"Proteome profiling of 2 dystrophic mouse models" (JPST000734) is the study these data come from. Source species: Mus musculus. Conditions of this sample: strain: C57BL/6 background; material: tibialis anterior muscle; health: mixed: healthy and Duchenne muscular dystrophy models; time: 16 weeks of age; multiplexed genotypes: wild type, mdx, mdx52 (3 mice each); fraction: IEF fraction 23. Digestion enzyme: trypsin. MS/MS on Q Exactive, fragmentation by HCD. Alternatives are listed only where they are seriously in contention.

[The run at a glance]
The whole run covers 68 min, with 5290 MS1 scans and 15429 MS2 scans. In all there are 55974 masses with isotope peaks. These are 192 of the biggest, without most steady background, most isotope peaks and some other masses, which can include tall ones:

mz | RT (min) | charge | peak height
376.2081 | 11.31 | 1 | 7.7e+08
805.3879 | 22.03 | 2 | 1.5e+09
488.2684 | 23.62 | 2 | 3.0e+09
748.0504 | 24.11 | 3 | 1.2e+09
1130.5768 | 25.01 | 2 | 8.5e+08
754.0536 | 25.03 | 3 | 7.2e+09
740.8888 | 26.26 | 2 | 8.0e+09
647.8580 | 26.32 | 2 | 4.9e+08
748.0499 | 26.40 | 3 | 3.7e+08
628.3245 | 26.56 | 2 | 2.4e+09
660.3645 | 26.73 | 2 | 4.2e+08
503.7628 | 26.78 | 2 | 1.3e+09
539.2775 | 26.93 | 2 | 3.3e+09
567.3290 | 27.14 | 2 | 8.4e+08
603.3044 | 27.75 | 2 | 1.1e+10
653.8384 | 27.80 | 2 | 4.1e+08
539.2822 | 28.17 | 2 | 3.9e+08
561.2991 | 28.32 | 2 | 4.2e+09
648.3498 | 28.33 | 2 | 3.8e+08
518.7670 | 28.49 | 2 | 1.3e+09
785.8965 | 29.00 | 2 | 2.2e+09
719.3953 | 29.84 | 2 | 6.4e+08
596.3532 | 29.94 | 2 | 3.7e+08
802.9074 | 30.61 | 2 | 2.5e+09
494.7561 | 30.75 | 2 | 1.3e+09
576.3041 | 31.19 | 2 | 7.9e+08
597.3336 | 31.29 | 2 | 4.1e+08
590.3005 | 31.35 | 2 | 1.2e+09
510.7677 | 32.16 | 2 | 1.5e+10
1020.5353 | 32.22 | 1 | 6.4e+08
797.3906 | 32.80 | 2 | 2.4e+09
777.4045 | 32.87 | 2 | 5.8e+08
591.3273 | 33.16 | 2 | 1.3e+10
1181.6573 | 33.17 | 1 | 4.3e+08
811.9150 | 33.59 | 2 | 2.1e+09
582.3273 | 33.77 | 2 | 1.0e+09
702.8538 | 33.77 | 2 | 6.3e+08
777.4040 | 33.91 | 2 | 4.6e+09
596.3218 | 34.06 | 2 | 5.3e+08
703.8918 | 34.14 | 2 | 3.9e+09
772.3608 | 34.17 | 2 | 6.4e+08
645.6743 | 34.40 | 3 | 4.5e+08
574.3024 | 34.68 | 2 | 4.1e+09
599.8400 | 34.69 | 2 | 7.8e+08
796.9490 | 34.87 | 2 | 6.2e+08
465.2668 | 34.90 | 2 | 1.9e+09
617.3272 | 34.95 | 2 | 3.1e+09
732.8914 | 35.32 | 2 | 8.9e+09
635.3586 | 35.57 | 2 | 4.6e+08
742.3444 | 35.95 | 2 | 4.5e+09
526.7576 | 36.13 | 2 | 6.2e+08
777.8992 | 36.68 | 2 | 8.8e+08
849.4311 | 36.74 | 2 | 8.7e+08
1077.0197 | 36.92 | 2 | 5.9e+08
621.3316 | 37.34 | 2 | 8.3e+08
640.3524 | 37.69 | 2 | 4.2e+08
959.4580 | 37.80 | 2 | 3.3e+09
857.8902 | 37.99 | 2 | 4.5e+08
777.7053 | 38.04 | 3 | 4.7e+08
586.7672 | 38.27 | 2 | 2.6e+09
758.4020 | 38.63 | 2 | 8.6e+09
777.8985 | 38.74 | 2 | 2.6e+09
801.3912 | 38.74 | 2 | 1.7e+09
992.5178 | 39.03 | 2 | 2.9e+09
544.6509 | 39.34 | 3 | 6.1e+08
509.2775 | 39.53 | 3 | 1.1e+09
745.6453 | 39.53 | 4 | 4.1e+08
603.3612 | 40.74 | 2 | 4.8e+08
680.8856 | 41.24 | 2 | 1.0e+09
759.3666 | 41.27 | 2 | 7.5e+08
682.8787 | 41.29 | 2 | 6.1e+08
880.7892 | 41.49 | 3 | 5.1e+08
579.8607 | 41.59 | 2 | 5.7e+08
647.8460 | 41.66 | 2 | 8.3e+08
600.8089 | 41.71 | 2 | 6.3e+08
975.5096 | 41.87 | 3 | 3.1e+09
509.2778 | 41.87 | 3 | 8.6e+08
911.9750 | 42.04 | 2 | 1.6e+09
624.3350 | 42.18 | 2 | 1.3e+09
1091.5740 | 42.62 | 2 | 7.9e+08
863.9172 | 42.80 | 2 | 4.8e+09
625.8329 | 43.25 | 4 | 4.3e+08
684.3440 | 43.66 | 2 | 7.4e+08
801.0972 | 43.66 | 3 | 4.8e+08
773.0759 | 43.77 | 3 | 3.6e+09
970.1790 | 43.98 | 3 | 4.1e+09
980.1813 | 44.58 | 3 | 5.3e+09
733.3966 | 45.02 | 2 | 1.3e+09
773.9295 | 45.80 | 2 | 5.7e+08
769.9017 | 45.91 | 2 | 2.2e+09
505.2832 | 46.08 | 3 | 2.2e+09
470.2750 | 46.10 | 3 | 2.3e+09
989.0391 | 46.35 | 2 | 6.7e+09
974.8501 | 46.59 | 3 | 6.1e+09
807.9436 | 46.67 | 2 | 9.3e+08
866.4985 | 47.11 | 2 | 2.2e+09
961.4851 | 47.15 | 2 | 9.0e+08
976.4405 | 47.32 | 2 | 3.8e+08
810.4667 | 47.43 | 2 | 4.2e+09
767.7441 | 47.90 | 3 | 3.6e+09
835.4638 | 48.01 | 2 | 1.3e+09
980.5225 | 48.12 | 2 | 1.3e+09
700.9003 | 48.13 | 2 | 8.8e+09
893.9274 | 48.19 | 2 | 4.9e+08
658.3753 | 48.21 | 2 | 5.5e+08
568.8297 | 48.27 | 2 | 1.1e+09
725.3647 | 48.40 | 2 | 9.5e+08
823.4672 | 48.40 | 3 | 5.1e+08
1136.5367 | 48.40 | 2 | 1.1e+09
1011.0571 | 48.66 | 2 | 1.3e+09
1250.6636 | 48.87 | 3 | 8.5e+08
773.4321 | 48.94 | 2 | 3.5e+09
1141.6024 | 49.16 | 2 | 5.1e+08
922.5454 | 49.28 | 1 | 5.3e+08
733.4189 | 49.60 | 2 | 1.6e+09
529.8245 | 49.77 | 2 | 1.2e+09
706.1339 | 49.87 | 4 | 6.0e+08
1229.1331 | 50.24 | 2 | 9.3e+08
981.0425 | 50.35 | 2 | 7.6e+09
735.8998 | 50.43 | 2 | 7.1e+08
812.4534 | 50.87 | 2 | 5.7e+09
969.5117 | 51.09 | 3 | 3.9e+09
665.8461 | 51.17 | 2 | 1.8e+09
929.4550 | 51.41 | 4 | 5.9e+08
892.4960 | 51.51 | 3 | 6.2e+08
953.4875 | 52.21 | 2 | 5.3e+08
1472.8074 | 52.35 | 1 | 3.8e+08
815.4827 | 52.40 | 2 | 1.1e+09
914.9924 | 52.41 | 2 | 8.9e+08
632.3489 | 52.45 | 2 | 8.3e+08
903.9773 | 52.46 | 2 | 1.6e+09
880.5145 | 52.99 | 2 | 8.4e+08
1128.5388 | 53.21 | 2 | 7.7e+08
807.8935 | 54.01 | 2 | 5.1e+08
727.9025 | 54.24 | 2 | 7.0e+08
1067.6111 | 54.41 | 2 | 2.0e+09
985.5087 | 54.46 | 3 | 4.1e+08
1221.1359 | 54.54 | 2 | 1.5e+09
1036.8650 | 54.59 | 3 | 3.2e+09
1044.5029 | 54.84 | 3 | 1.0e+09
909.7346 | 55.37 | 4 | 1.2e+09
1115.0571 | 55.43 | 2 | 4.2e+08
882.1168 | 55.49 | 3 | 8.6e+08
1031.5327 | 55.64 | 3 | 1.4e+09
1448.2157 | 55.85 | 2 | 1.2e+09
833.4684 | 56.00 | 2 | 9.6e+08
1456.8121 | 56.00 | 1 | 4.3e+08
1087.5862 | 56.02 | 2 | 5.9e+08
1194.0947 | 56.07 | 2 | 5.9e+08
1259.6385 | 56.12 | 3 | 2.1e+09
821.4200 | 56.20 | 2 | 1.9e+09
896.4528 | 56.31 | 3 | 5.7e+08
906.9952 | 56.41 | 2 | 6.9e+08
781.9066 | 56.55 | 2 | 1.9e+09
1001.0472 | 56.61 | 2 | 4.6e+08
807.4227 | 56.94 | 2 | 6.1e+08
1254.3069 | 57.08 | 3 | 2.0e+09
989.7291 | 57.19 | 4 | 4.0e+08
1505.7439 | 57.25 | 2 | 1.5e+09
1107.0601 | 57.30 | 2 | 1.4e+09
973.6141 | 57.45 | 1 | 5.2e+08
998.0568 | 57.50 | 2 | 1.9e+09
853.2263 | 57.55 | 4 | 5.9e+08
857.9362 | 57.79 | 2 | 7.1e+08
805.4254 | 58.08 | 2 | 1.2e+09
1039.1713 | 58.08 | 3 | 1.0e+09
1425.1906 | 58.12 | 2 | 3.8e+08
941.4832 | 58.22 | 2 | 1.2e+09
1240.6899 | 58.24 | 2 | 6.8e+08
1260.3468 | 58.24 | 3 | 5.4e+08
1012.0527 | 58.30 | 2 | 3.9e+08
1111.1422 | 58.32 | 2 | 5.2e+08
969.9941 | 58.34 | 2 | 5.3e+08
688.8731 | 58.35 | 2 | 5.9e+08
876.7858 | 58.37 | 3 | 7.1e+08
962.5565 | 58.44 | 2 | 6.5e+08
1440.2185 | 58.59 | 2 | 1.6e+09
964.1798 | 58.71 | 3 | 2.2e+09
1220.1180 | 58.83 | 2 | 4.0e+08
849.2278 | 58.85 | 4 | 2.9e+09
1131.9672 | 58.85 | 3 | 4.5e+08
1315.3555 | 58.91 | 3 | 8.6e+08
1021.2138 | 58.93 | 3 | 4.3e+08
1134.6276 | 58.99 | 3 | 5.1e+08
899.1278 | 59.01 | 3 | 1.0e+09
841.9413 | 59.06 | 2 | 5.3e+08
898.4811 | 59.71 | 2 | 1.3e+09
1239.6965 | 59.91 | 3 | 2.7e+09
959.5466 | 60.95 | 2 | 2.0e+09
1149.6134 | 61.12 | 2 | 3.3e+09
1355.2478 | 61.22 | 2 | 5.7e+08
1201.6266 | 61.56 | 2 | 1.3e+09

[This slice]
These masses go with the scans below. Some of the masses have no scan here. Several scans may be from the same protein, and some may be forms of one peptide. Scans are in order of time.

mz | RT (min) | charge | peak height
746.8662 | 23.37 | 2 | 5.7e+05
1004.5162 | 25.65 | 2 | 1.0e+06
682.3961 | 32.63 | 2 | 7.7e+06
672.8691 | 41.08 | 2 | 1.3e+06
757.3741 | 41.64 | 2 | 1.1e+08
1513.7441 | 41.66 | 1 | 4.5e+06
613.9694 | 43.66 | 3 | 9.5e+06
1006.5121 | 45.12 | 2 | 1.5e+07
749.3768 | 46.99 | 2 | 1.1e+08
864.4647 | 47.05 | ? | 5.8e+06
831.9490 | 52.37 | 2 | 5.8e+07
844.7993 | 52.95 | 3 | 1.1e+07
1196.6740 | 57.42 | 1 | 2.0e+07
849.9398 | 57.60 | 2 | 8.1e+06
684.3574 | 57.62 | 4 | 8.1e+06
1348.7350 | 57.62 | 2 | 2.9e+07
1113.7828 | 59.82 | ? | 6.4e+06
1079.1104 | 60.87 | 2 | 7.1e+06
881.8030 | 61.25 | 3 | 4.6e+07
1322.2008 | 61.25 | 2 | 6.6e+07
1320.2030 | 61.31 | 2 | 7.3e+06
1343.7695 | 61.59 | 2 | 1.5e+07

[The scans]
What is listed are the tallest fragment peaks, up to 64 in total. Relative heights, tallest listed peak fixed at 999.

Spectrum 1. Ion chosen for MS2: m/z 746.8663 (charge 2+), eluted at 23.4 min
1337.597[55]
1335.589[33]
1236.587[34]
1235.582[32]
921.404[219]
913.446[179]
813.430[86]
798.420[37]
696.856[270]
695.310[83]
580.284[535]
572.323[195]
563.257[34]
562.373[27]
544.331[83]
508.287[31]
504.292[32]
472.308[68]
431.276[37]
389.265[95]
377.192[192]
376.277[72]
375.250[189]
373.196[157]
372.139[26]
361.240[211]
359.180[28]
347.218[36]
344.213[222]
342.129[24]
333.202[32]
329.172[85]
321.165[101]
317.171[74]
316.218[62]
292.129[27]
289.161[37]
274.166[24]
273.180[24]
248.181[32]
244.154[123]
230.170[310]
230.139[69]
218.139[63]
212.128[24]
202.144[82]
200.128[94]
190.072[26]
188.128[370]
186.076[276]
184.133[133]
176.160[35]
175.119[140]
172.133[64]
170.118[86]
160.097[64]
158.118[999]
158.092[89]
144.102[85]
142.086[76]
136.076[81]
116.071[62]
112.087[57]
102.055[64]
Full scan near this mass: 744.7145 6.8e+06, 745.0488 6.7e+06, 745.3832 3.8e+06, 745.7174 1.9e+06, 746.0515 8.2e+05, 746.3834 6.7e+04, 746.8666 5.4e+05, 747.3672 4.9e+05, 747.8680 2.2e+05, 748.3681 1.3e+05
Candidate: [+229.1629]-NK[+100.0160]PEDYQGGR
Chance of being right: 0.90
Marked peaks:
| m/z | ion |
|---|---|
| 102.055 | imm(E) |
| 112.087 | imm(R-NH3) |
| 136.076 | imm(Y) |
| 158.092 | y1-NH3+ |
| 175.119 | y1+ |
| 230.170 | tag ion |
| 289.161 | y3+ |
| 316.218 | a1+ |
| 342.129 | PED internal |
| 344.213 | b1+ |
| 544.331 | a2+ |
| 563.257 | y5-NH3+ |
| 572.323 | b2+ |
| 580.284 | y5+ |
| 695.310 | y6+ |
| 798.420 | b4+ |
| 913.446 | b5+ |
| 921.404 | y8+ |

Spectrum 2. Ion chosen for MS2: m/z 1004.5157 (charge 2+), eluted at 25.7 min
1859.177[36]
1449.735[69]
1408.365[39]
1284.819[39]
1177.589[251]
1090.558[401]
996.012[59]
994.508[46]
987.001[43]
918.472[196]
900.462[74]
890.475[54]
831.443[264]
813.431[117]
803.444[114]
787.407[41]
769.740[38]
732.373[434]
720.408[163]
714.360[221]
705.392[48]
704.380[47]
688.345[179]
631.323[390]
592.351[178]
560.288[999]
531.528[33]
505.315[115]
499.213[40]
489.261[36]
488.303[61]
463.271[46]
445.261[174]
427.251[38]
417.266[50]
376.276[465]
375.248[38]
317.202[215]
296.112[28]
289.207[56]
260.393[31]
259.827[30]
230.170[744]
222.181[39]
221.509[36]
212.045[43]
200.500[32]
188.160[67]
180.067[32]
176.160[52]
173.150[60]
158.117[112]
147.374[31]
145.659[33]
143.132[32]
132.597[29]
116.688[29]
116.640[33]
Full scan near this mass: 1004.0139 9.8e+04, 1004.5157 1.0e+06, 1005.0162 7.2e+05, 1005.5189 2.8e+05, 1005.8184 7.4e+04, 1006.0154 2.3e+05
Candidate: [+229.1629]-SQDATVSPGSEQSEK[+229.1629]
Chance of being right: 0.99
Marked peaks:
| m/z | ion |
|---|---|
| 230.170 | tag ion |
| 289.207 | a1+ |
| 317.202 | b1+ |
| 376.276 | y1+ |
| 417.266 | a2+ |
| 427.251 | b2-H2O+ |
| 445.261 | b2+ |
| 499.213 | PGSEQ internal |
| 505.315 | y2+ |
| 560.288 | b3+ |
| 592.351 | y3+ |
| 631.323 | b4+ |
| 704.380 | a5+ |
| 714.360 | b5-H2O+ |
| 720.408 | y4+ |
| 732.373 | b5+ |
| 803.444 | a6+ |
| 813.431 | b6-H2O+ |
| 831.443 | b6+ |
| 890.475 | a7+ |
| 900.462 | b7-H2O+ |
| 918.472 | b7+ |
| 1090.558 | y8+ |
| 1177.589 | y9+ |

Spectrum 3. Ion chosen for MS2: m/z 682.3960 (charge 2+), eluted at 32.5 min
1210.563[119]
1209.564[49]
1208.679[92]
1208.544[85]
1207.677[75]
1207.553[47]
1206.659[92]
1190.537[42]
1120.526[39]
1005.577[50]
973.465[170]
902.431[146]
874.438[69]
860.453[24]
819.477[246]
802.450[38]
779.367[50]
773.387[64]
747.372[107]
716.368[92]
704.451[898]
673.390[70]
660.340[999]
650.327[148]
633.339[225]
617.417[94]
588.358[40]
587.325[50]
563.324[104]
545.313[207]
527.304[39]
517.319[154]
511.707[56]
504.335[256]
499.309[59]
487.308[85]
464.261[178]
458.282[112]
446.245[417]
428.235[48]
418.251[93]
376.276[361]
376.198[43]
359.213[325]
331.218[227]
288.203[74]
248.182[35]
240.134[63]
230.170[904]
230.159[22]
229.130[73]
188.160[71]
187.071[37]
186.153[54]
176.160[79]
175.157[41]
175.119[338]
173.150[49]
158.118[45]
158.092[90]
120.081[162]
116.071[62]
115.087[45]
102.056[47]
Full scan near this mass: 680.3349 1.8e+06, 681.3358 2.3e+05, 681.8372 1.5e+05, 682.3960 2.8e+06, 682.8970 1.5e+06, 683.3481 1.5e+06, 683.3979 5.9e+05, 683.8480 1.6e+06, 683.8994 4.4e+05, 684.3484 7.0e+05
Candidate: [+229.1629]-ESVN[+0.9840]SIQK[+229.1629]
Chance of being right: 0.99
Marked peaks:
| m/z | ion |
|---|---|
| 102.056 | imm(E) |
| 230.170 | tag ion |
| 331.218 | a1+ |
| 359.213 | b1+ |
| 376.276 | y1+ |
| 418.251 | a2+ |
| 428.235 | b2-H2O+ |
| 446.245 | b2+ |
| 487.308 | y2-NH3+ |
| 504.335 | y2+ |
| 517.319 | a3+ |
| 527.304 | b3-H2O+ |
| 545.313 | b3+ |
| 617.417 | y3+ |
| 660.340 | b4+ |
| 673.390 | precursor-H2O++ |
| 704.451 | y4+ |
| 747.372 | b5+ |
| 802.450 | y5-NH3+ |
| 819.477 | y5+ |
| 860.453 | b6+ |
| 1005.577 | y7+ |

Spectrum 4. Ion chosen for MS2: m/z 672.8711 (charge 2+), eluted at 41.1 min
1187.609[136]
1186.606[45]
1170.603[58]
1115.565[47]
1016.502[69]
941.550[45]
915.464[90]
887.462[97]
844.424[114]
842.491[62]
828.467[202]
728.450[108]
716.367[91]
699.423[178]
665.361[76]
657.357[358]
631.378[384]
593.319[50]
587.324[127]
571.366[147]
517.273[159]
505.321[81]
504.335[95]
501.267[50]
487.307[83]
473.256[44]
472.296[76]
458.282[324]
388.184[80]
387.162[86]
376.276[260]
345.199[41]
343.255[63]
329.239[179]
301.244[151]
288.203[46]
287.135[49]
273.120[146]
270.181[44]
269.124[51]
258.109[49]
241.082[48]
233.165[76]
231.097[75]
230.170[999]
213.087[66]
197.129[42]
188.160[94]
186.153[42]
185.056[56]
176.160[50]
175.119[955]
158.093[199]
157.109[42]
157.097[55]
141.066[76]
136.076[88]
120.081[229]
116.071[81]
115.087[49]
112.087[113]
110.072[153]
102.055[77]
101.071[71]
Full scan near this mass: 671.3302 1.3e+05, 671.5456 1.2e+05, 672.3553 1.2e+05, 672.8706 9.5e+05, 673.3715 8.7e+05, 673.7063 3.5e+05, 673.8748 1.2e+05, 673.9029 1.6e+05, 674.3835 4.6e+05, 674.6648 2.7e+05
Candidate: [+229.1629]-VELQELNDR
Chance of being right: 0.99
Marked peaks:
| m/z | ion |
|---|---|
| 101.071 | imm(Q) |
| 102.055 | imm(E) |
| 112.087 | imm(R-NH3) |
| 157.109 | y1-H2O+ |
| 158.093 | y1-NH3+ |
| 175.119 | y1+ |
| 230.170 | tag ion |
| 273.120 | y2-NH3+ |
| 301.244 | a1+ |
| 329.239 | b1+ |
| 387.162 | y3-NH3+ |
| 458.282 | b2+ |
| 517.273 | y4+ |
| 571.366 | b3+ |
| 699.423 | b4+ |
| 828.467 | b5+ |
| 887.462 | y7+ |
| 941.550 | b6+ |
| 1016.502 | y8+ |

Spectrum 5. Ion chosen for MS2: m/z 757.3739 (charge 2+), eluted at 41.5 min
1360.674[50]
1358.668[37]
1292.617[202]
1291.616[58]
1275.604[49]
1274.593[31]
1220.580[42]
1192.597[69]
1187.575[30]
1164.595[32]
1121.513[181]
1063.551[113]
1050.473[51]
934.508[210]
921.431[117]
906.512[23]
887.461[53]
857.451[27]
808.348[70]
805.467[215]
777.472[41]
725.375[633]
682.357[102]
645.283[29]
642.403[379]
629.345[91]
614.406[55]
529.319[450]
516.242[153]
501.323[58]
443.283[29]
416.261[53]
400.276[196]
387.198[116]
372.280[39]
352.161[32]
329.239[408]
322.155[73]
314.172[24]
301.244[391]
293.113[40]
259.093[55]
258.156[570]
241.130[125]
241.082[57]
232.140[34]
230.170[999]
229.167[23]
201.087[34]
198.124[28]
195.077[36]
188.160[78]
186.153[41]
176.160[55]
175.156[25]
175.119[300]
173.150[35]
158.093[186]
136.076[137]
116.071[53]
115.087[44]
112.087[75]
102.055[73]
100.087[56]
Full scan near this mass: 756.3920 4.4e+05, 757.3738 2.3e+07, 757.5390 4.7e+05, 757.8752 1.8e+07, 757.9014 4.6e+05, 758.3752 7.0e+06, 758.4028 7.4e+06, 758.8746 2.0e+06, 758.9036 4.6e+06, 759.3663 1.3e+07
Candidate: [+229.1629]-VAELYEEEM[+15.9949]R
Chance of being right: 0.99
Marked peaks:
| m/z | ion |
|---|---|
| 102.055 | imm(E) |
| 112.087 | imm(R-NH3) |
| 136.076 | imm(Y) |
| 158.093 | y1-NH3+ |
| 175.119 | y1+ |
| 230.170 | tag ion |
| 258.156 | y2-CH4SO+ |
| 301.244 | a1+ |
| 314.172 | AEL internal |
| 322.155 | y2+ |
| 329.239 | b1+ |
| 372.280 | a2+ |
| 387.198 | y3-CH4SO+ |
| 400.276 | b2+ |
| 501.323 | a3+ |
| 516.242 | y4-CH4SO+ |
| 529.319 | b3+ |
| 614.406 | a4+ |
| 642.403 | b4+ |
| 645.283 | y5-CH4SO+ |
| 725.375 | precursor-CH4SO++ |
| 777.472 | a5+ |
| 805.467 | b5+ |
| 808.348 | y6-CH4SO+ |
| 906.512 | a6+ |
| 921.431 | y7-CH4SO+ |
| 934.508 | b6+ |
| 1050.473 | y8-CH4SO+ |
| 1063.551 | b7+ |
| 1121.513 | y9-CH4SO+ |
| 1164.595 | a8+ |
| 1192.597 | b8+ |

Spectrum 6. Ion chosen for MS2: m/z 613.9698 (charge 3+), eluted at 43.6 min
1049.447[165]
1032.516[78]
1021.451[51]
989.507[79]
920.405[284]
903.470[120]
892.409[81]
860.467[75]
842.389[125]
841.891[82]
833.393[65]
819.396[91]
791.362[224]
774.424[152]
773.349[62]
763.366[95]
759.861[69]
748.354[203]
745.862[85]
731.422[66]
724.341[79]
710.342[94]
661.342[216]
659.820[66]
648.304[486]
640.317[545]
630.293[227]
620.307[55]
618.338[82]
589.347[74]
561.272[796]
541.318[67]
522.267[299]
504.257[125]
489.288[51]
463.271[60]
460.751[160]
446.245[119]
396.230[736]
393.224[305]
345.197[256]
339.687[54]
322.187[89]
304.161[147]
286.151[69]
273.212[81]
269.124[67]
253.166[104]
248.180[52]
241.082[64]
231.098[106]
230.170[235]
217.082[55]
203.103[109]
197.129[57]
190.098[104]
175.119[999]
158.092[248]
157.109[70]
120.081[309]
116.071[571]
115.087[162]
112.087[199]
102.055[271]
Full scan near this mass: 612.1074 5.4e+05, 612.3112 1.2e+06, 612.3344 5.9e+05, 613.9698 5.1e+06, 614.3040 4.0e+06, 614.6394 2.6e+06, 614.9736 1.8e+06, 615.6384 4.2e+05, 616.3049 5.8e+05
Candidate: [+229.1629]-DTDSE[+14.0157]EEIREAFR
Chance of being right: 0.90
Marked peaks:
| m/z | ion |
|---|---|
| 102.055 | imm(E) |
| 112.087 | imm(R-NH3) |
| 120.081 | imm(F) |
| 157.109 | y1-H2O+ |
| 158.092 | y1-NH3+ |
| 175.119 | y1+ |
| 203.103 | SE[+14.0157]-CO internal |
| 217.082 | TD internal |
| 230.170 | tag ion |
| 231.098 | SE[+14.0157] internal |
| 286.151 | RE internal |
| 322.187 | y2+ |
| 339.687 | y5++ |
| 345.197 | b1+ |
| 393.224 | y3+ |
| 396.230 | y6++ |
| 446.245 | b2+ |
| 460.751 | y7++ |
| 504.257 | y4-H2O+ |
| 522.267 | y4+ |
| 561.272 | b3+ |
| 620.307 | a4+ |
| 630.293 | b4-H2O+ |
| 640.317 | y10++ |
| 648.304 | b4+ |
| 659.820 | b9++ |
| 661.342 | y5-NH3+ |
| 724.341 | b10++ |
| 748.354 | y12++ |
| 759.861 | b11++ |
| 763.366 | a5+ |
| 773.349 | b5-H2O+ |
| 774.424 | y6-NH3+ |
| 791.362 | b5+ |
| 833.393 | b12++ |
| 892.409 | a6+ |
| 903.470 | y7-NH3+ |
| 920.405 | b6+ |
| 1021.451 | a7+ |
| 1032.516 | y8-NH3+ |
| 1049.447 | b7+ |

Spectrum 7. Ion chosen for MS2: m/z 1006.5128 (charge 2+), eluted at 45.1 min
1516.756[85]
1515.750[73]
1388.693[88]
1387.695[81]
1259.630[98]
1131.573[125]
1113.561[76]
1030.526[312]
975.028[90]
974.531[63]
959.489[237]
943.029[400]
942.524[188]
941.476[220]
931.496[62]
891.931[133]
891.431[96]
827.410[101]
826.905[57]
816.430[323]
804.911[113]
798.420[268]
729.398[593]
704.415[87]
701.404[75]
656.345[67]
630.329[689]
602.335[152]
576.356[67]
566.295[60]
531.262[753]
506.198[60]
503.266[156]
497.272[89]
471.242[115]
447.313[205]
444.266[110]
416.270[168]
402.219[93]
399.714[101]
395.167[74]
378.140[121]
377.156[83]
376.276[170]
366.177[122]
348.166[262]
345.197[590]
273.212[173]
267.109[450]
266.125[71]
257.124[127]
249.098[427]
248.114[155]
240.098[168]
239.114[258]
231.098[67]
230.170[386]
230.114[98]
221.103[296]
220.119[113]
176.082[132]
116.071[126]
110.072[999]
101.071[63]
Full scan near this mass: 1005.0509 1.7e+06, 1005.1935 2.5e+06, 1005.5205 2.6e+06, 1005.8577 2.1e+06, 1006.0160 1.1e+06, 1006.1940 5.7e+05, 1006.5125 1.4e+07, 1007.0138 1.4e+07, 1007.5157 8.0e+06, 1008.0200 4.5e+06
Candidate: [+229.1629]-DGEVVSE[+14.0157]ATQQQHEVL
Chance of being right: 0.90
Marked peaks:
| m/z | ion |
|---|---|
| 101.071 | imm(Q) |
| 110.072 | imm(H) |
| 230.114 | TQ internal |
| 230.170 | tag ion |
| 231.098 | SE[+14.0157] internal |
| 239.114 | HE-CO internal |
| 249.098 | HE-H2O internal |
| 257.124 | QQ internal |
| 266.125 | QH internal |
| 267.109 | HE internal |
| 345.197 | b1+ |
| 348.166 | HEV-H2O internal |
| 366.177 | HEV internal |
| 377.156 | QHE-H2O internal |
| 395.167 | QHE internal |
| 402.219 | b2+ |
| 497.272 | y4+ |
| 503.266 | a3+ |
| 531.262 | b3+ |
| 602.335 | a4+ |
| 630.329 | b4+ |
| 701.404 | a5+ |
| 729.398 | b5+ |
| 798.420 | b6-H2O+ |
| 816.430 | b6+ |
| 826.905 | b13++ |
| 827.410 | b13++ isotope |
| 891.431 | b14++ |
| 891.931 | b14++ isotope |
| 931.496 | a7+ |
| 941.476 | b7-H2O+ |
| 959.489 | b7+ |
| 1030.526 | b8+ |
| 1113.561 | b9-H2O+ |
| 1131.573 | b9+ |
| 1259.630 | b10+ |
| 1387.695 | b11+ |
| 1388.693 | b11+ isotope |
| 1515.750 | b12+ |
| 1516.756 | b12+ isotope |

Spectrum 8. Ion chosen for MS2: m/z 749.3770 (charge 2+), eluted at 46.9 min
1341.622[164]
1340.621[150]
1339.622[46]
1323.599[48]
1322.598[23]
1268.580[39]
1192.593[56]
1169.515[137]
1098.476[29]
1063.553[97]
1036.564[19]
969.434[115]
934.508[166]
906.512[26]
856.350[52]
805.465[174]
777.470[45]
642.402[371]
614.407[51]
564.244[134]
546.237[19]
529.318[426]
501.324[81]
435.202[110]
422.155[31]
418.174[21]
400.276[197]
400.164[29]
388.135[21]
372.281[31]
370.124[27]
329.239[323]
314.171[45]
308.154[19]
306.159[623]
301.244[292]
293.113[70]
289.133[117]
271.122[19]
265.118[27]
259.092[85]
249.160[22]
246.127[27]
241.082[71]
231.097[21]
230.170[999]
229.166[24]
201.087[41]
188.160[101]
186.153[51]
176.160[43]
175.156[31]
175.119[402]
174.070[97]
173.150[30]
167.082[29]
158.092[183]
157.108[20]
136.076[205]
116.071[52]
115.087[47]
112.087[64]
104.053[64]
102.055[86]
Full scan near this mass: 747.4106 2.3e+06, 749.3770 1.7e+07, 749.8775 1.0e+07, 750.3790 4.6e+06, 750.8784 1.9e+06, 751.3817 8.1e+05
Against scan 5, the neutral mass is about 15.99 Da lighter. Shared peaks include scan 5's b2+, b3+, b4+, b5+, b6+, b7+, b8+ and y1+. Shifted by that mass: scan 5's y2+ to 306.159.
Candidate: [+229.1629]-VAELYEEEMR
Chance of being right: 0.99
Marked peaks:
| m/z | ion |
|---|---|
| 102.055 | imm(E) |
| 104.053 | imm(M) |
| 112.087 | imm(R-NH3) |
| 136.076 | imm(Y) |
| 157.108 | y1-H2O+ |
| 158.092 | y1-NH3+ |
| 175.119 | y1+ |
| 201.087 | AE internal |
| 230.170 | tag ion |
| 231.097 | EE-CO internal |
| 241.082 | EE-H2O internal |
| 259.092 | EE internal |
| 265.118 | YE-CO internal |
| 289.133 | y2-NH3+ |
| 293.113 | YE internal |
| 301.244 | a1+ |
| 306.159 | y2+ |
| 314.171 | AEL internal |
| 329.239 | b1+ |
| 370.124 | EEE-H2O internal |
| 372.281 | a2+ |
| 388.135 | EEE internal |
| 400.276 | b2+ |
| 418.174 | y3-NH3+ |
| 422.155 | YEE internal |
| 435.202 | y3+ |
| 501.324 | a3+ |
| 529.318 | b3+ |
| 546.237 | y4-H2O+ |
| 564.244 | y4+ |
| 614.407 | a4+ |
| 642.402 | b4+ |
| 777.470 | a5+ |
| 805.465 | b5+ |
| 856.350 | y6+ |
| 906.512 | a6+ |
| 934.508 | b6+ |
| 969.434 | y7+ |
| 1063.553 | b7+ |
| 1098.476 | y8+ |
| 1169.515 | y9+ |
| 1192.593 | b8+ |

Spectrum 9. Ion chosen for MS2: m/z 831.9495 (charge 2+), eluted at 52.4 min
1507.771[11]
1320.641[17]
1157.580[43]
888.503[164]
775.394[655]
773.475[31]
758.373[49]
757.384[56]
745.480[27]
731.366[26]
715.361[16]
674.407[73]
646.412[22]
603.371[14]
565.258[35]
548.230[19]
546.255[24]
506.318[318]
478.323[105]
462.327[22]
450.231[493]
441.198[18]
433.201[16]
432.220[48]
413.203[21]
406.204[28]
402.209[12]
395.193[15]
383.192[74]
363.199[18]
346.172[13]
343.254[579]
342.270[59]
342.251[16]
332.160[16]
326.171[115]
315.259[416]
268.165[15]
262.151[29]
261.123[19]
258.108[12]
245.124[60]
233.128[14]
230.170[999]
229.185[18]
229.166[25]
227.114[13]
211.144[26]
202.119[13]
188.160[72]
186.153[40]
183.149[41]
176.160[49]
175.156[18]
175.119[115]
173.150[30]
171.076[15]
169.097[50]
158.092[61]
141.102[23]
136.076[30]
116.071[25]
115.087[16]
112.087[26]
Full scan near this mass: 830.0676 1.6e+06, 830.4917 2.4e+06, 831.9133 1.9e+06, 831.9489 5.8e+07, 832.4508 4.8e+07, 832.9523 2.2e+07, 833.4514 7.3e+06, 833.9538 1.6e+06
Candidate: [+229.1629]-IYPAVDPLDSTSR
Chance of being right: 0.99
Marked peaks:
| m/z | ion |
|---|---|
| 112.087 | imm(R-NH3) |
| 136.076 | imm(Y) |
| 141.102 | PA-CO internal |
| 158.092 | y1-NH3+ |
| 169.097 | PA internal |
| 175.119 | y1+ |
| 183.149 | PL-CO internal |
| 211.144 | PL internal |
| 230.170 | tag ion |
| 233.128 | YP-CO internal |
| 245.124 | y2-NH3+ |
| 261.123 | YP internal |
| 262.151 | y2+ |
| 268.165 | PAV internal |
| 315.259 | a1+ |
| 326.171 | DPL internal |
| 332.160 | YPA internal |
| 343.254 | b1+ |
| 346.172 | y3-NH3+ |
| 363.199 | y3+ |
| 383.192 | PAVD internal |
| 413.203 | PLDS internal |
| 432.220 | y4-H2O+ |
| 433.201 | y4-NH3+ |
| 441.198 | DPLD internal |
| 450.231 | y4+ |
| 478.323 | a2+ |
| 506.318 | b2+ |
| 548.230 | y5-NH3+ |
| 565.258 | y5+ |
| 603.371 | b3+ |
| 646.412 | a4+ |
| 674.407 | b4+ |
| 745.480 | a5+ |
| 757.384 | y7-H2O+ |
| 758.373 | y7-NH3+ |
| 773.475 | b5+ |
| 775.394 | y7+ |
| 888.503 | b6+ |
| 1157.580 | y11+ |
| 1320.641 | y12+ |

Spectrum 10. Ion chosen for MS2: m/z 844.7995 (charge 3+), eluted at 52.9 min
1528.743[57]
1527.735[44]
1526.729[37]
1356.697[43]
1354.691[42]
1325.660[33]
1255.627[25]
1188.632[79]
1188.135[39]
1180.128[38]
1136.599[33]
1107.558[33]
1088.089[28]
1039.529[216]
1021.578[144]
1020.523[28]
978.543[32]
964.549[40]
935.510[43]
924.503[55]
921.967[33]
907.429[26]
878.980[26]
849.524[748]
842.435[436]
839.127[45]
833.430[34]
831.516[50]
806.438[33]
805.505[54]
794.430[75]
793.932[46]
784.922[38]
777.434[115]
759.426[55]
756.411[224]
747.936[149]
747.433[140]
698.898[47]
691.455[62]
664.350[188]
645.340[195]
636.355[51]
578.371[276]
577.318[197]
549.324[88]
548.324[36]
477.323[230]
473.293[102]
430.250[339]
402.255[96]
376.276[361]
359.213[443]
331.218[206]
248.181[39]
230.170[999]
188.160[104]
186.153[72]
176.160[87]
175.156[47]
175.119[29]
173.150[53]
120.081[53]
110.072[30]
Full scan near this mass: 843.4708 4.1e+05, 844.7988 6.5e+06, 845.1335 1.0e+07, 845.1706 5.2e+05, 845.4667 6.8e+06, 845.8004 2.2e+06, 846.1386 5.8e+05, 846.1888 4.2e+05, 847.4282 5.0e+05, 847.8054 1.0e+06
Candidate: [+229.1629]-EAFSLFDK[+229.1629]DGDGTITTK[+229.1629]
Chance of being right: 0.99
Marked peaks:
| m/z | ion |
|---|---|
| 120.081 | imm(F) |
| 230.170 | tag ion |
| 331.218 | a1+ |
| 359.213 | b1+ |
| 376.276 | y1+ |
| 402.255 | a2+ |
| 430.250 | b2+ |
| 473.293 | DK[+229.1629] internal |
| 477.323 | y2+ |
| 549.324 | a3+ |
| 577.318 | b3+ |
| 578.371 | y3+ |
| 636.355 | a4+ |
| 645.340 | DK[+229.1629]DG internal |
| 664.350 | b4+ |
| 691.455 | y4+ |
| 698.898 | b8++ |
| 747.433 | y10++ |
| 747.936 | y10++ isotope |
| 756.411 | b9++ |
| 759.426 | b5-H2O+ |
| 777.434 | b5+ |
| 784.922 | b10++ |
| 831.516 | y6-H2O+ |
| 833.430 | b11-H2O++ |
| 839.127 | precursor-NH3+++ |
| 842.435 | b11++ |
| 849.524 | y6+ |
| 924.503 | b6+ |
| 964.549 | y7+ |
| 978.543 | y14++ |
| 1021.578 | y8+ |
| 1039.529 | b7+ |
| 1136.599 | y9+ |

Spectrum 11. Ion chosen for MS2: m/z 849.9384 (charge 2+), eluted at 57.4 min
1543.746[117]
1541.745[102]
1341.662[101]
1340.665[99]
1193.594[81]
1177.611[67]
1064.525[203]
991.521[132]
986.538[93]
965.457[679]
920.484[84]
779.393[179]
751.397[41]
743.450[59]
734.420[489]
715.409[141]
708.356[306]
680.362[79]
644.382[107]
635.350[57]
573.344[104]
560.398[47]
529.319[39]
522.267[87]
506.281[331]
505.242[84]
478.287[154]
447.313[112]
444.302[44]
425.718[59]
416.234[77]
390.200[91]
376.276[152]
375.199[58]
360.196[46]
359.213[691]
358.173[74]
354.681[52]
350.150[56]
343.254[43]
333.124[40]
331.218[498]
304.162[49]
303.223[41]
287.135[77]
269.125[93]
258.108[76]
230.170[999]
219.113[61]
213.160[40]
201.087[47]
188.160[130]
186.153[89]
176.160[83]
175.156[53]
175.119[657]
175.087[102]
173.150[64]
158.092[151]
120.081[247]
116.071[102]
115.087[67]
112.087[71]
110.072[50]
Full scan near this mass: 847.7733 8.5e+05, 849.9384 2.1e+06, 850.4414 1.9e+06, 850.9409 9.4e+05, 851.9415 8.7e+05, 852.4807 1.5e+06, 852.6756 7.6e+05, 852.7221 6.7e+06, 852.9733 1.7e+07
Candidate: [+229.1629]-EFW[+15.9949]AADVIFAER
Chance of being right: 0.90
Marked peaks:
| m/z | ion |
|---|---|
| 112.087 | imm(R-NH3) |
| 120.081 | imm(F) |
| 158.092 | y1-NH3+ |
| 175.119 | y1+ |
| 201.087 | AE internal |
| 213.160 | VI internal |
| 219.113 | FA internal |
| 230.170 | tag ion |
| 258.108 | AAD internal |
| 287.135 | y2-NH3+ |
| 304.162 | y2+ |
| 331.218 | a1+ |
| 350.150 | FW[+15.9949] internal |
| 358.173 | y3-NH3+ |
| 359.213 | b1+ |
| 375.199 | y3+ |
| 478.287 | a2+ |
| 505.242 | y4-NH3+ |
| 506.281 | b2+ |
| 522.267 | y4+ |
| 635.350 | y5+ |
| 680.362 | a3+ |
| 708.356 | b3+ |
| 734.420 | y6+ |
| 751.397 | a4+ |
| 779.393 | b4+ |
| 920.484 | y8+ |
| 965.457 | b6+ |
| 991.521 | y9+ |
| 1064.525 | b7+ |
| 1177.611 | b8+ |
| 1193.594 | y10+ |
| 1340.665 | y11+ |
| 1341.662 | y11+ isotope |

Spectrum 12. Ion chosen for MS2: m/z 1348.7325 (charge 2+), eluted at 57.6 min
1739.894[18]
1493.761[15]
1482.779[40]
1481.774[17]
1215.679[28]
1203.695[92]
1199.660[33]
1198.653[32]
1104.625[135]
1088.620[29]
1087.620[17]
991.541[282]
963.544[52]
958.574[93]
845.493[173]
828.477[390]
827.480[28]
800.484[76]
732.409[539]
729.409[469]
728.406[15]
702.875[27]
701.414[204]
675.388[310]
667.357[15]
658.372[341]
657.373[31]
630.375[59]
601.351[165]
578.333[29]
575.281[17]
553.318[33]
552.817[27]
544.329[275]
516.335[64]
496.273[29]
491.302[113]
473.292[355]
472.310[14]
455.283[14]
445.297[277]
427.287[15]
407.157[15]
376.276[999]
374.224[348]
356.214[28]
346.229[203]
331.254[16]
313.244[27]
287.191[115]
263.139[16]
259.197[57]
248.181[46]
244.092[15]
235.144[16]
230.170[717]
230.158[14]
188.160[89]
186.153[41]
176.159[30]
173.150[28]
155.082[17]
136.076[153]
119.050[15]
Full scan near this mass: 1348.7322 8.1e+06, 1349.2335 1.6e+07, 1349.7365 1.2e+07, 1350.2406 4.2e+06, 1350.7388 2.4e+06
Candidate: [+229.1629]-GSVAGGAVYLVYDQELLGPSDK[+229.1629]
Chance of being right: 0.99
Marked peaks:
| m/z | ion |
|---|---|
| 136.076 | imm(Y) |
| 155.082 | GP internal |
| 230.170 | tag ion |
| 235.144 | VY-CO internal |
| 244.092 | DQ internal |
| 259.197 | a1+ |
| 263.139 | VY internal |
| 287.191 | b1+ |
| 346.229 | a2+ |
| 356.214 | b2-H2O+ |
| 374.224 | b2+ |
| 376.276 | y1+ |
| 407.157 | YDQ internal |
| 445.297 | a3+ |
| 455.283 | b3-H2O+ |
| 473.292 | b3+ |
| 491.302 | y2+ |
| 516.335 | a4+ |
| 544.329 | b4+ |
| 578.333 | y3+ |
| 601.351 | b5+ |
| 630.375 | a6+ |
| 657.373 | y4-H2O+ |
| 658.372 | b6+ |
| 675.388 | y4+ |
| 701.414 | a7+ |
| 729.409 | b7+ |
| 732.409 | y5+ |
| 800.484 | a8+ |
| 827.480 | y6-H2O+ |
| 828.477 | b8+ |
| 845.493 | y6+ |
| 958.574 | y7+ |
| 963.544 | a9+ |
| 991.541 | b9+ |
| 1087.620 | y8+ |
| 1104.625 | b10+ |
| 1198.653 | y9-NH3+ |
| 1199.660 | y9-NH3+ isotope |
| 1203.695 | b11+ |
| 1215.679 | y9+ |
| 1481.774 | b13+ |
| 1493.761 | y11+ |

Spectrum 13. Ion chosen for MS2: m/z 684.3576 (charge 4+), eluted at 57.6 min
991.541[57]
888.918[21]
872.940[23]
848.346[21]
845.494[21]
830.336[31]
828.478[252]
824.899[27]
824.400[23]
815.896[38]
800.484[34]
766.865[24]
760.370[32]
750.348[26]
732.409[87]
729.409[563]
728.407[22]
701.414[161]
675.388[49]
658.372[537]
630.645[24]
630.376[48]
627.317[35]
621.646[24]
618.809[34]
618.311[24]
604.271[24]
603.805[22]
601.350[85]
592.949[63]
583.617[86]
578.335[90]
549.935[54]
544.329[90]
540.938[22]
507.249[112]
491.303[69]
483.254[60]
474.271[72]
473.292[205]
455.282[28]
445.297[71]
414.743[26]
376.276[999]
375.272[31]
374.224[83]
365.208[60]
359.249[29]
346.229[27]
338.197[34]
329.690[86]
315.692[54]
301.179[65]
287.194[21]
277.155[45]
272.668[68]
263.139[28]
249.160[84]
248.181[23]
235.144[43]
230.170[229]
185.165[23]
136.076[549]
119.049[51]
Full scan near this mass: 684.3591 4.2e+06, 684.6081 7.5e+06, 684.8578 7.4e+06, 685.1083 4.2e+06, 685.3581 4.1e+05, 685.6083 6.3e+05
Relative to scan 12, the neutral mass is about 37.95 Da heavier. The peaks in common include scan 12's b8+, b9+, y1+, y2+, y3+, y4+, y5+ and y6+.
Candidate: [+229.1629]-GSVAGGAVYLVYDQELLGPSDK[+229.1629] and a calcium ion in place of two protons (+37.947 Da), position not fixed by the fragments
Chance of being right: 0.90
Marked peaks:
| m/z | ion |
|---|---|
| 136.076 | imm(Y) |
| 230.170 | tag ion |
| 235.144 | VY-CO internal |
| 249.160 | YL-CO internal |
| 263.139 | VY internal |
| 277.155 | YL internal |
| 287.194 | b1+ |
| 338.197 | y4++ |
| 346.229 | a2+ |
| 359.249 | y1-NH3+ |
| 374.224 | b2+ |
| 376.276 | y1+ |
| 445.297 | a3+ |
| 455.282 | b3-H2O+ |
| 473.292 | b3+ |
| 491.303 | y2+ |
| 544.329 | b4+ |
| 578.335 | y3+ |
| 601.350 | b5+ |
| 630.376 | a6+ |
| 658.372 | b6+ |
| 675.388 | y4+ |
| 701.414 | a7+ |
| 729.409 | b7+ |
| 732.409 | y5+ |
| 800.484 | a8+ |
| 815.896 | y12++ |
| 828.478 | b8+ |
| 845.494 | y6+ |
| 991.541 | b9+ |

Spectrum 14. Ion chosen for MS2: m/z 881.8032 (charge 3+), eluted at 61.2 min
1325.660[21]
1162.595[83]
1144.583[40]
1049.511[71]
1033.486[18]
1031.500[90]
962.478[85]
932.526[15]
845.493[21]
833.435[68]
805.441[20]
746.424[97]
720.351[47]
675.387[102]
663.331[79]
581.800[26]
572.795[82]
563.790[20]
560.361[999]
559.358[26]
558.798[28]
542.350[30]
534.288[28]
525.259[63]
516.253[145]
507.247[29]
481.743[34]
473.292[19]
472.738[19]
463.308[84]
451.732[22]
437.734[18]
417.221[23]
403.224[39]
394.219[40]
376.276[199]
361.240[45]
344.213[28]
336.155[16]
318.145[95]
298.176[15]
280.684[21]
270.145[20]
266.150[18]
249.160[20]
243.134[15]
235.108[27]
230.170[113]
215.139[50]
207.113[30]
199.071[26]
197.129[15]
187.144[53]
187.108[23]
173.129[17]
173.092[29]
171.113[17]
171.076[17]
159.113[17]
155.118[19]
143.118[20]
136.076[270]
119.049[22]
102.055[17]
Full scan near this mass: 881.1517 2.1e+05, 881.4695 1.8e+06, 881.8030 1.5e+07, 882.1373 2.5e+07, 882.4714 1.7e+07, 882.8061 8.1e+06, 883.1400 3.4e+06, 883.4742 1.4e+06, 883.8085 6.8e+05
Candidate: [+229.1629]-NW[+3.9949]EGLESLYATLTSVADPSK[+229.1629]
Chance of being right: 0.90
Marked peaks:
| m/z | ion |
|---|---|
| 102.055 | imm(E) |
| 136.076 | imm(Y) |
| 143.118 | GL-CO internal |
| 159.113 | SV-CO internal |
| 171.113 | GL internal |
| 173.092 | AT internal |
| 187.108 | SV internal |
| 187.144 | TL-CO internal |
| 197.129 | TL-H2O internal |
| 207.113 | YA-CO internal |
| 215.139 | TL internal |
| 230.170 | tag ion |
| 235.108 | YA internal |
| 243.134 | LE internal |
| 280.684 | y3++ |
| 318.145 | YAT-H2O internal |
| 336.155 | YAT internal |
| 344.213 | b1+ |
| 376.276 | y1+ |
| 463.308 | y2+ |
| 534.288 | b2+ |
| 542.350 | y3-H2O+ |
| 560.361 | y3+ |
| 663.331 | b3+ |
| 675.387 | y4+ |
| 720.351 | b4+ |
| 746.424 | y5+ |
| 805.441 | a5+ |
| 833.435 | b5+ |
| 845.493 | y6+ |
| 932.526 | y7+ |
| 962.478 | b6+ |
| 1031.500 | b7-H2O+ |
| 1049.511 | b7+ |
| 1144.583 | b8-H2O+ |
| 1162.595 | b8+ |
| 1325.660 | b9+ |

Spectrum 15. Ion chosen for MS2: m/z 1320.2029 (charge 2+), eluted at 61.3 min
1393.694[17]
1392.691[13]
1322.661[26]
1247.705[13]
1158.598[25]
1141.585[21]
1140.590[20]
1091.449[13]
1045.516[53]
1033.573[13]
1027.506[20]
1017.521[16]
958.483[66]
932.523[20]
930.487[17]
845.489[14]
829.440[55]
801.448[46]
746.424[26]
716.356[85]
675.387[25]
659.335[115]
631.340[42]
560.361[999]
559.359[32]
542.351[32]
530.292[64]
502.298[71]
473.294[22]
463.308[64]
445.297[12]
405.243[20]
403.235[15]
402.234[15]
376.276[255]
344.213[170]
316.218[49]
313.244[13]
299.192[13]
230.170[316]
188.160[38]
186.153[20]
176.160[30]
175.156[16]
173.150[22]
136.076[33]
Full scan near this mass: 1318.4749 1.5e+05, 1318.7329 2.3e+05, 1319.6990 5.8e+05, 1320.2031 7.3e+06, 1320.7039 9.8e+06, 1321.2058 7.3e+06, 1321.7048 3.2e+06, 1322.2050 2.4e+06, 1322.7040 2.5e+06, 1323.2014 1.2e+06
Compared with scan 14, this peptide measures about 4.00 Da lighter. Shared peaks include that scan's b1+, y1+, y2+, y3+, y4+, y5+, y6+ and y7+. Moved by the same mass: that scan's b2+ to 530.292, b3+ to 659.335, b4+ to 716.356, b5+ to 829.440, b6+ to 958.483.
Candidate: [+229.1629]-NWEGLESLYATLTSVADPSK[+229.1629]
Chance of being right: 0.99
Marked peaks:
| m/z | ion |
|---|---|
| 136.076 | imm(Y) |
| 230.170 | tag ion |
| 316.218 | a1+ |
| 344.213 | b1+ |
| 376.276 | y1+ |
| 445.297 | y2-H2O+ |
| 463.308 | y2+ |
| 502.298 | a2+ |
| 530.292 | b2+ |
| 542.351 | y3-H2O+ |
| 560.361 | y3+ |
| 631.340 | a3+ |
| 659.335 | b3+ |
| 675.387 | y4+ |
| 716.356 | b4+ |
| 746.424 | y5+ |
| 801.448 | a5+ |
| 829.440 | b5+ |
| 845.489 | y6+ |
| 930.487 | a6+ |
| 932.523 | y7+ |
| 958.483 | b6+ |
| 1017.521 | a7+ |
| 1027.506 | b7-H2O+ |
| 1033.573 | y8+ |
| 1045.516 | b7+ |
| 1140.590 | b8-H2O+ |
| 1141.585 | b8-H2O+ isotope |
| 1158.598 | b8+ |
| 1247.705 | y10+ |
| 1392.691 | b10+ |
| 1393.694 | b10+ isotope |

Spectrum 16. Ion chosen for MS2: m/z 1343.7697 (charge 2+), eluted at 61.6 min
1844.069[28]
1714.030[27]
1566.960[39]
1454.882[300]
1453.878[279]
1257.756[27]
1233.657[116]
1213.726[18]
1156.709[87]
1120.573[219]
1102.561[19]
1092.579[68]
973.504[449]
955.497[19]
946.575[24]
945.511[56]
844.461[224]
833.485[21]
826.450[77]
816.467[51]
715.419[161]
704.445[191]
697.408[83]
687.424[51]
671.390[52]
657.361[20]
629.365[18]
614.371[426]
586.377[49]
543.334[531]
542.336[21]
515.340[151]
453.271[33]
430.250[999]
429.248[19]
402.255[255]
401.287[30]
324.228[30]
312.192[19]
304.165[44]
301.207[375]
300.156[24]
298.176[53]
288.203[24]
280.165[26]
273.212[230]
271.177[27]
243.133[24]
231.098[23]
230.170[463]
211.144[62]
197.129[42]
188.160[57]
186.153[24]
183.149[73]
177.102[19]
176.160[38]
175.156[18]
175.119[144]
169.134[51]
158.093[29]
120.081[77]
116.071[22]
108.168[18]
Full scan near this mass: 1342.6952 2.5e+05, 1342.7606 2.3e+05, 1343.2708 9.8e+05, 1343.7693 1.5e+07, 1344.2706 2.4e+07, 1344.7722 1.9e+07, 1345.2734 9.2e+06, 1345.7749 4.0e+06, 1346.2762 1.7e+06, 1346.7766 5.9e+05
Candidate: [+229.1629]-AELATEEFLPVTPILEGFVILR
Chance of being right: 0.99
Marked peaks:
| m/z | ion |
|---|---|
| 120.081 | imm(F) |
| 158.093 | y1-NH3+ |
| 169.134 | PV-CO internal |
| 175.119 | y1+ |
| 183.149 | LP-CO internal |
| 197.129 | PV internal |
| 211.144 | LP internal |
| 230.170 | tag ion |
| 231.098 | TE internal |
| 243.133 | EL internal |
| 271.177 | y2-NH3+ |
| 273.212 | a1+ |
| 280.165 | PVT-H2O internal |
| 288.203 | y2+ |
| 298.176 | PVT internal |
| 300.156 | LEG internal |
| 301.207 | b1+ |
| 304.165 | GFV internal |
| 312.192 | TPI internal |
| 324.228 | PIL internal |
| 401.287 | y3+ |
| 402.255 | a2+ |
| 430.250 | b2+ |
| 453.271 | PILE internal |
| 515.340 | a3+ |
| 543.334 | b3+ |
| 586.377 | a4+ |
| 614.371 | b4+ |
| 657.361 | PILEGF internal |
| 687.424 | y6-NH3+ |
| 697.408 | b5-H2O+ |
| 704.445 | y6+ |
| 715.419 | b5+ |
| 816.467 | y7-NH3+ |
| 826.450 | b6-H2O+ |
| 833.485 | y7+ |
| 844.461 | b6+ |
| 945.511 | a7+ |
| 946.575 | y8+ |
| 955.497 | b7-H2O+ |
| 973.504 | b7+ |
| 1092.579 | a8+ |
| 1102.561 | b8-H2O+ |
| 1120.573 | b8+ |
| 1156.709 | y10+ |
| 1233.657 | b9+ |
| 1257.756 | y11+ |
| 1453.878 | y13+ |
| 1454.882 | y13+ isotope |
| 1566.960 | y14+ |
| 1714.030 | y15+ |

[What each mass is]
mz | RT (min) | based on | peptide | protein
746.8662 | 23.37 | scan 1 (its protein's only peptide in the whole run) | [+229.1629]-NK[+100.0160]PEDYQGGR | Pdia6 (rests on one peptide)
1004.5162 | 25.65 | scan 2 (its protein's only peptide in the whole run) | [+229.1629]-SQDATVSPGSEQSEK[+229.1629] | Zc3hc1 (rests on one peptide)
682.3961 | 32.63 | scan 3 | [+229.1629]-ESVN[+0.9840]SIQK[+229.1629] | Crat
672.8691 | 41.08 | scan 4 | [+229.1629]-VELQELNDR | Des (or a close relative)
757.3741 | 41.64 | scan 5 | [+229.1629]-VAELYEEEM[+15.9949]R | Des
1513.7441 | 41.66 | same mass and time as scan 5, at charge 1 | [+229.1629]-VAELYEEEM[+15.9949]R | Des
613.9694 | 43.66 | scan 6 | [+229.1629]-DTDSE[+14.0157]EEIREAFR | Calm1 (or a close relative)
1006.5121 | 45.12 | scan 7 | [+229.1629]-DGEVVSE[+14.0157]ATQQQHEVL | Des
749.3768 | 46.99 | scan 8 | [+229.1629]-VAELYEEEMR | Des
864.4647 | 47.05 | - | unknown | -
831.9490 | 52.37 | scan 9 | [+229.1629]-IYPAVDPLDSTSR | Atp5f1b
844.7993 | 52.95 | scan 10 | [+229.1629]-EAFSLFDK[+229.1629]DGDGTITTK[+229.1629] | Calm1
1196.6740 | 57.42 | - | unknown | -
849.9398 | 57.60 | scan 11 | [+229.1629]-EFW[+15.9949]AADVIFAER | Smyd1
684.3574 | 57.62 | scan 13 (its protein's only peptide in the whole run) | [+229.1629]-GSVAGGAVYLVYDQELLGPSDK[+229.1629] with a calcium ion in place of two protons (+37.947 Da); the site is not settled | Micos13 (rests on one peptide)
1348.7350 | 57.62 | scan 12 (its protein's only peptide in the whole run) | [+229.1629]-GSVAGGAVYLVYDQELLGPSDK[+229.1629] | Micos13 (rests on one peptide)
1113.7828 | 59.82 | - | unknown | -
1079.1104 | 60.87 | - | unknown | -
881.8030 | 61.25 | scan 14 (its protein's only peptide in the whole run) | [+229.1629]-NW[+3.9949]EGLESLYATLTSVADPSK[+229.1629] | Dhrs7c (rests on one peptide)
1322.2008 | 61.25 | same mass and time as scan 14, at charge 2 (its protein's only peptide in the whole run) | [+229.1629]-NW[+3.9949]EGLESLYATLTSVADPSK[+229.1629] | Dhrs7c (rests on one peptide)
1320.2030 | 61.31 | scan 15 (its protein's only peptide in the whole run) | [+229.1629]-NWEGLESLYATLTSVADPSK[+229.1629] | Dhrs7c (rests on one peptide)
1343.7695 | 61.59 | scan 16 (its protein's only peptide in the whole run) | [+229.1629]-AELATEEFLPVTPILEGFVILR | Psmd2 (rests on one peptide)

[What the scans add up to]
- Scans 4, 5, 7 and 8: 3 peptides of Desmin (Des, P31001). These scans cover residues 109-117, 150-159 and 454-469 of its 469 residues. 1 of the peptides could also come from a close relative.
- Scans 6 and 10: 2 peptides of Calmodulin-1 (Calm1, P0DP26). These scans cover residues 15-31 and 79-91 of its 149 residues. 1 of the peptides could also come from a close relative.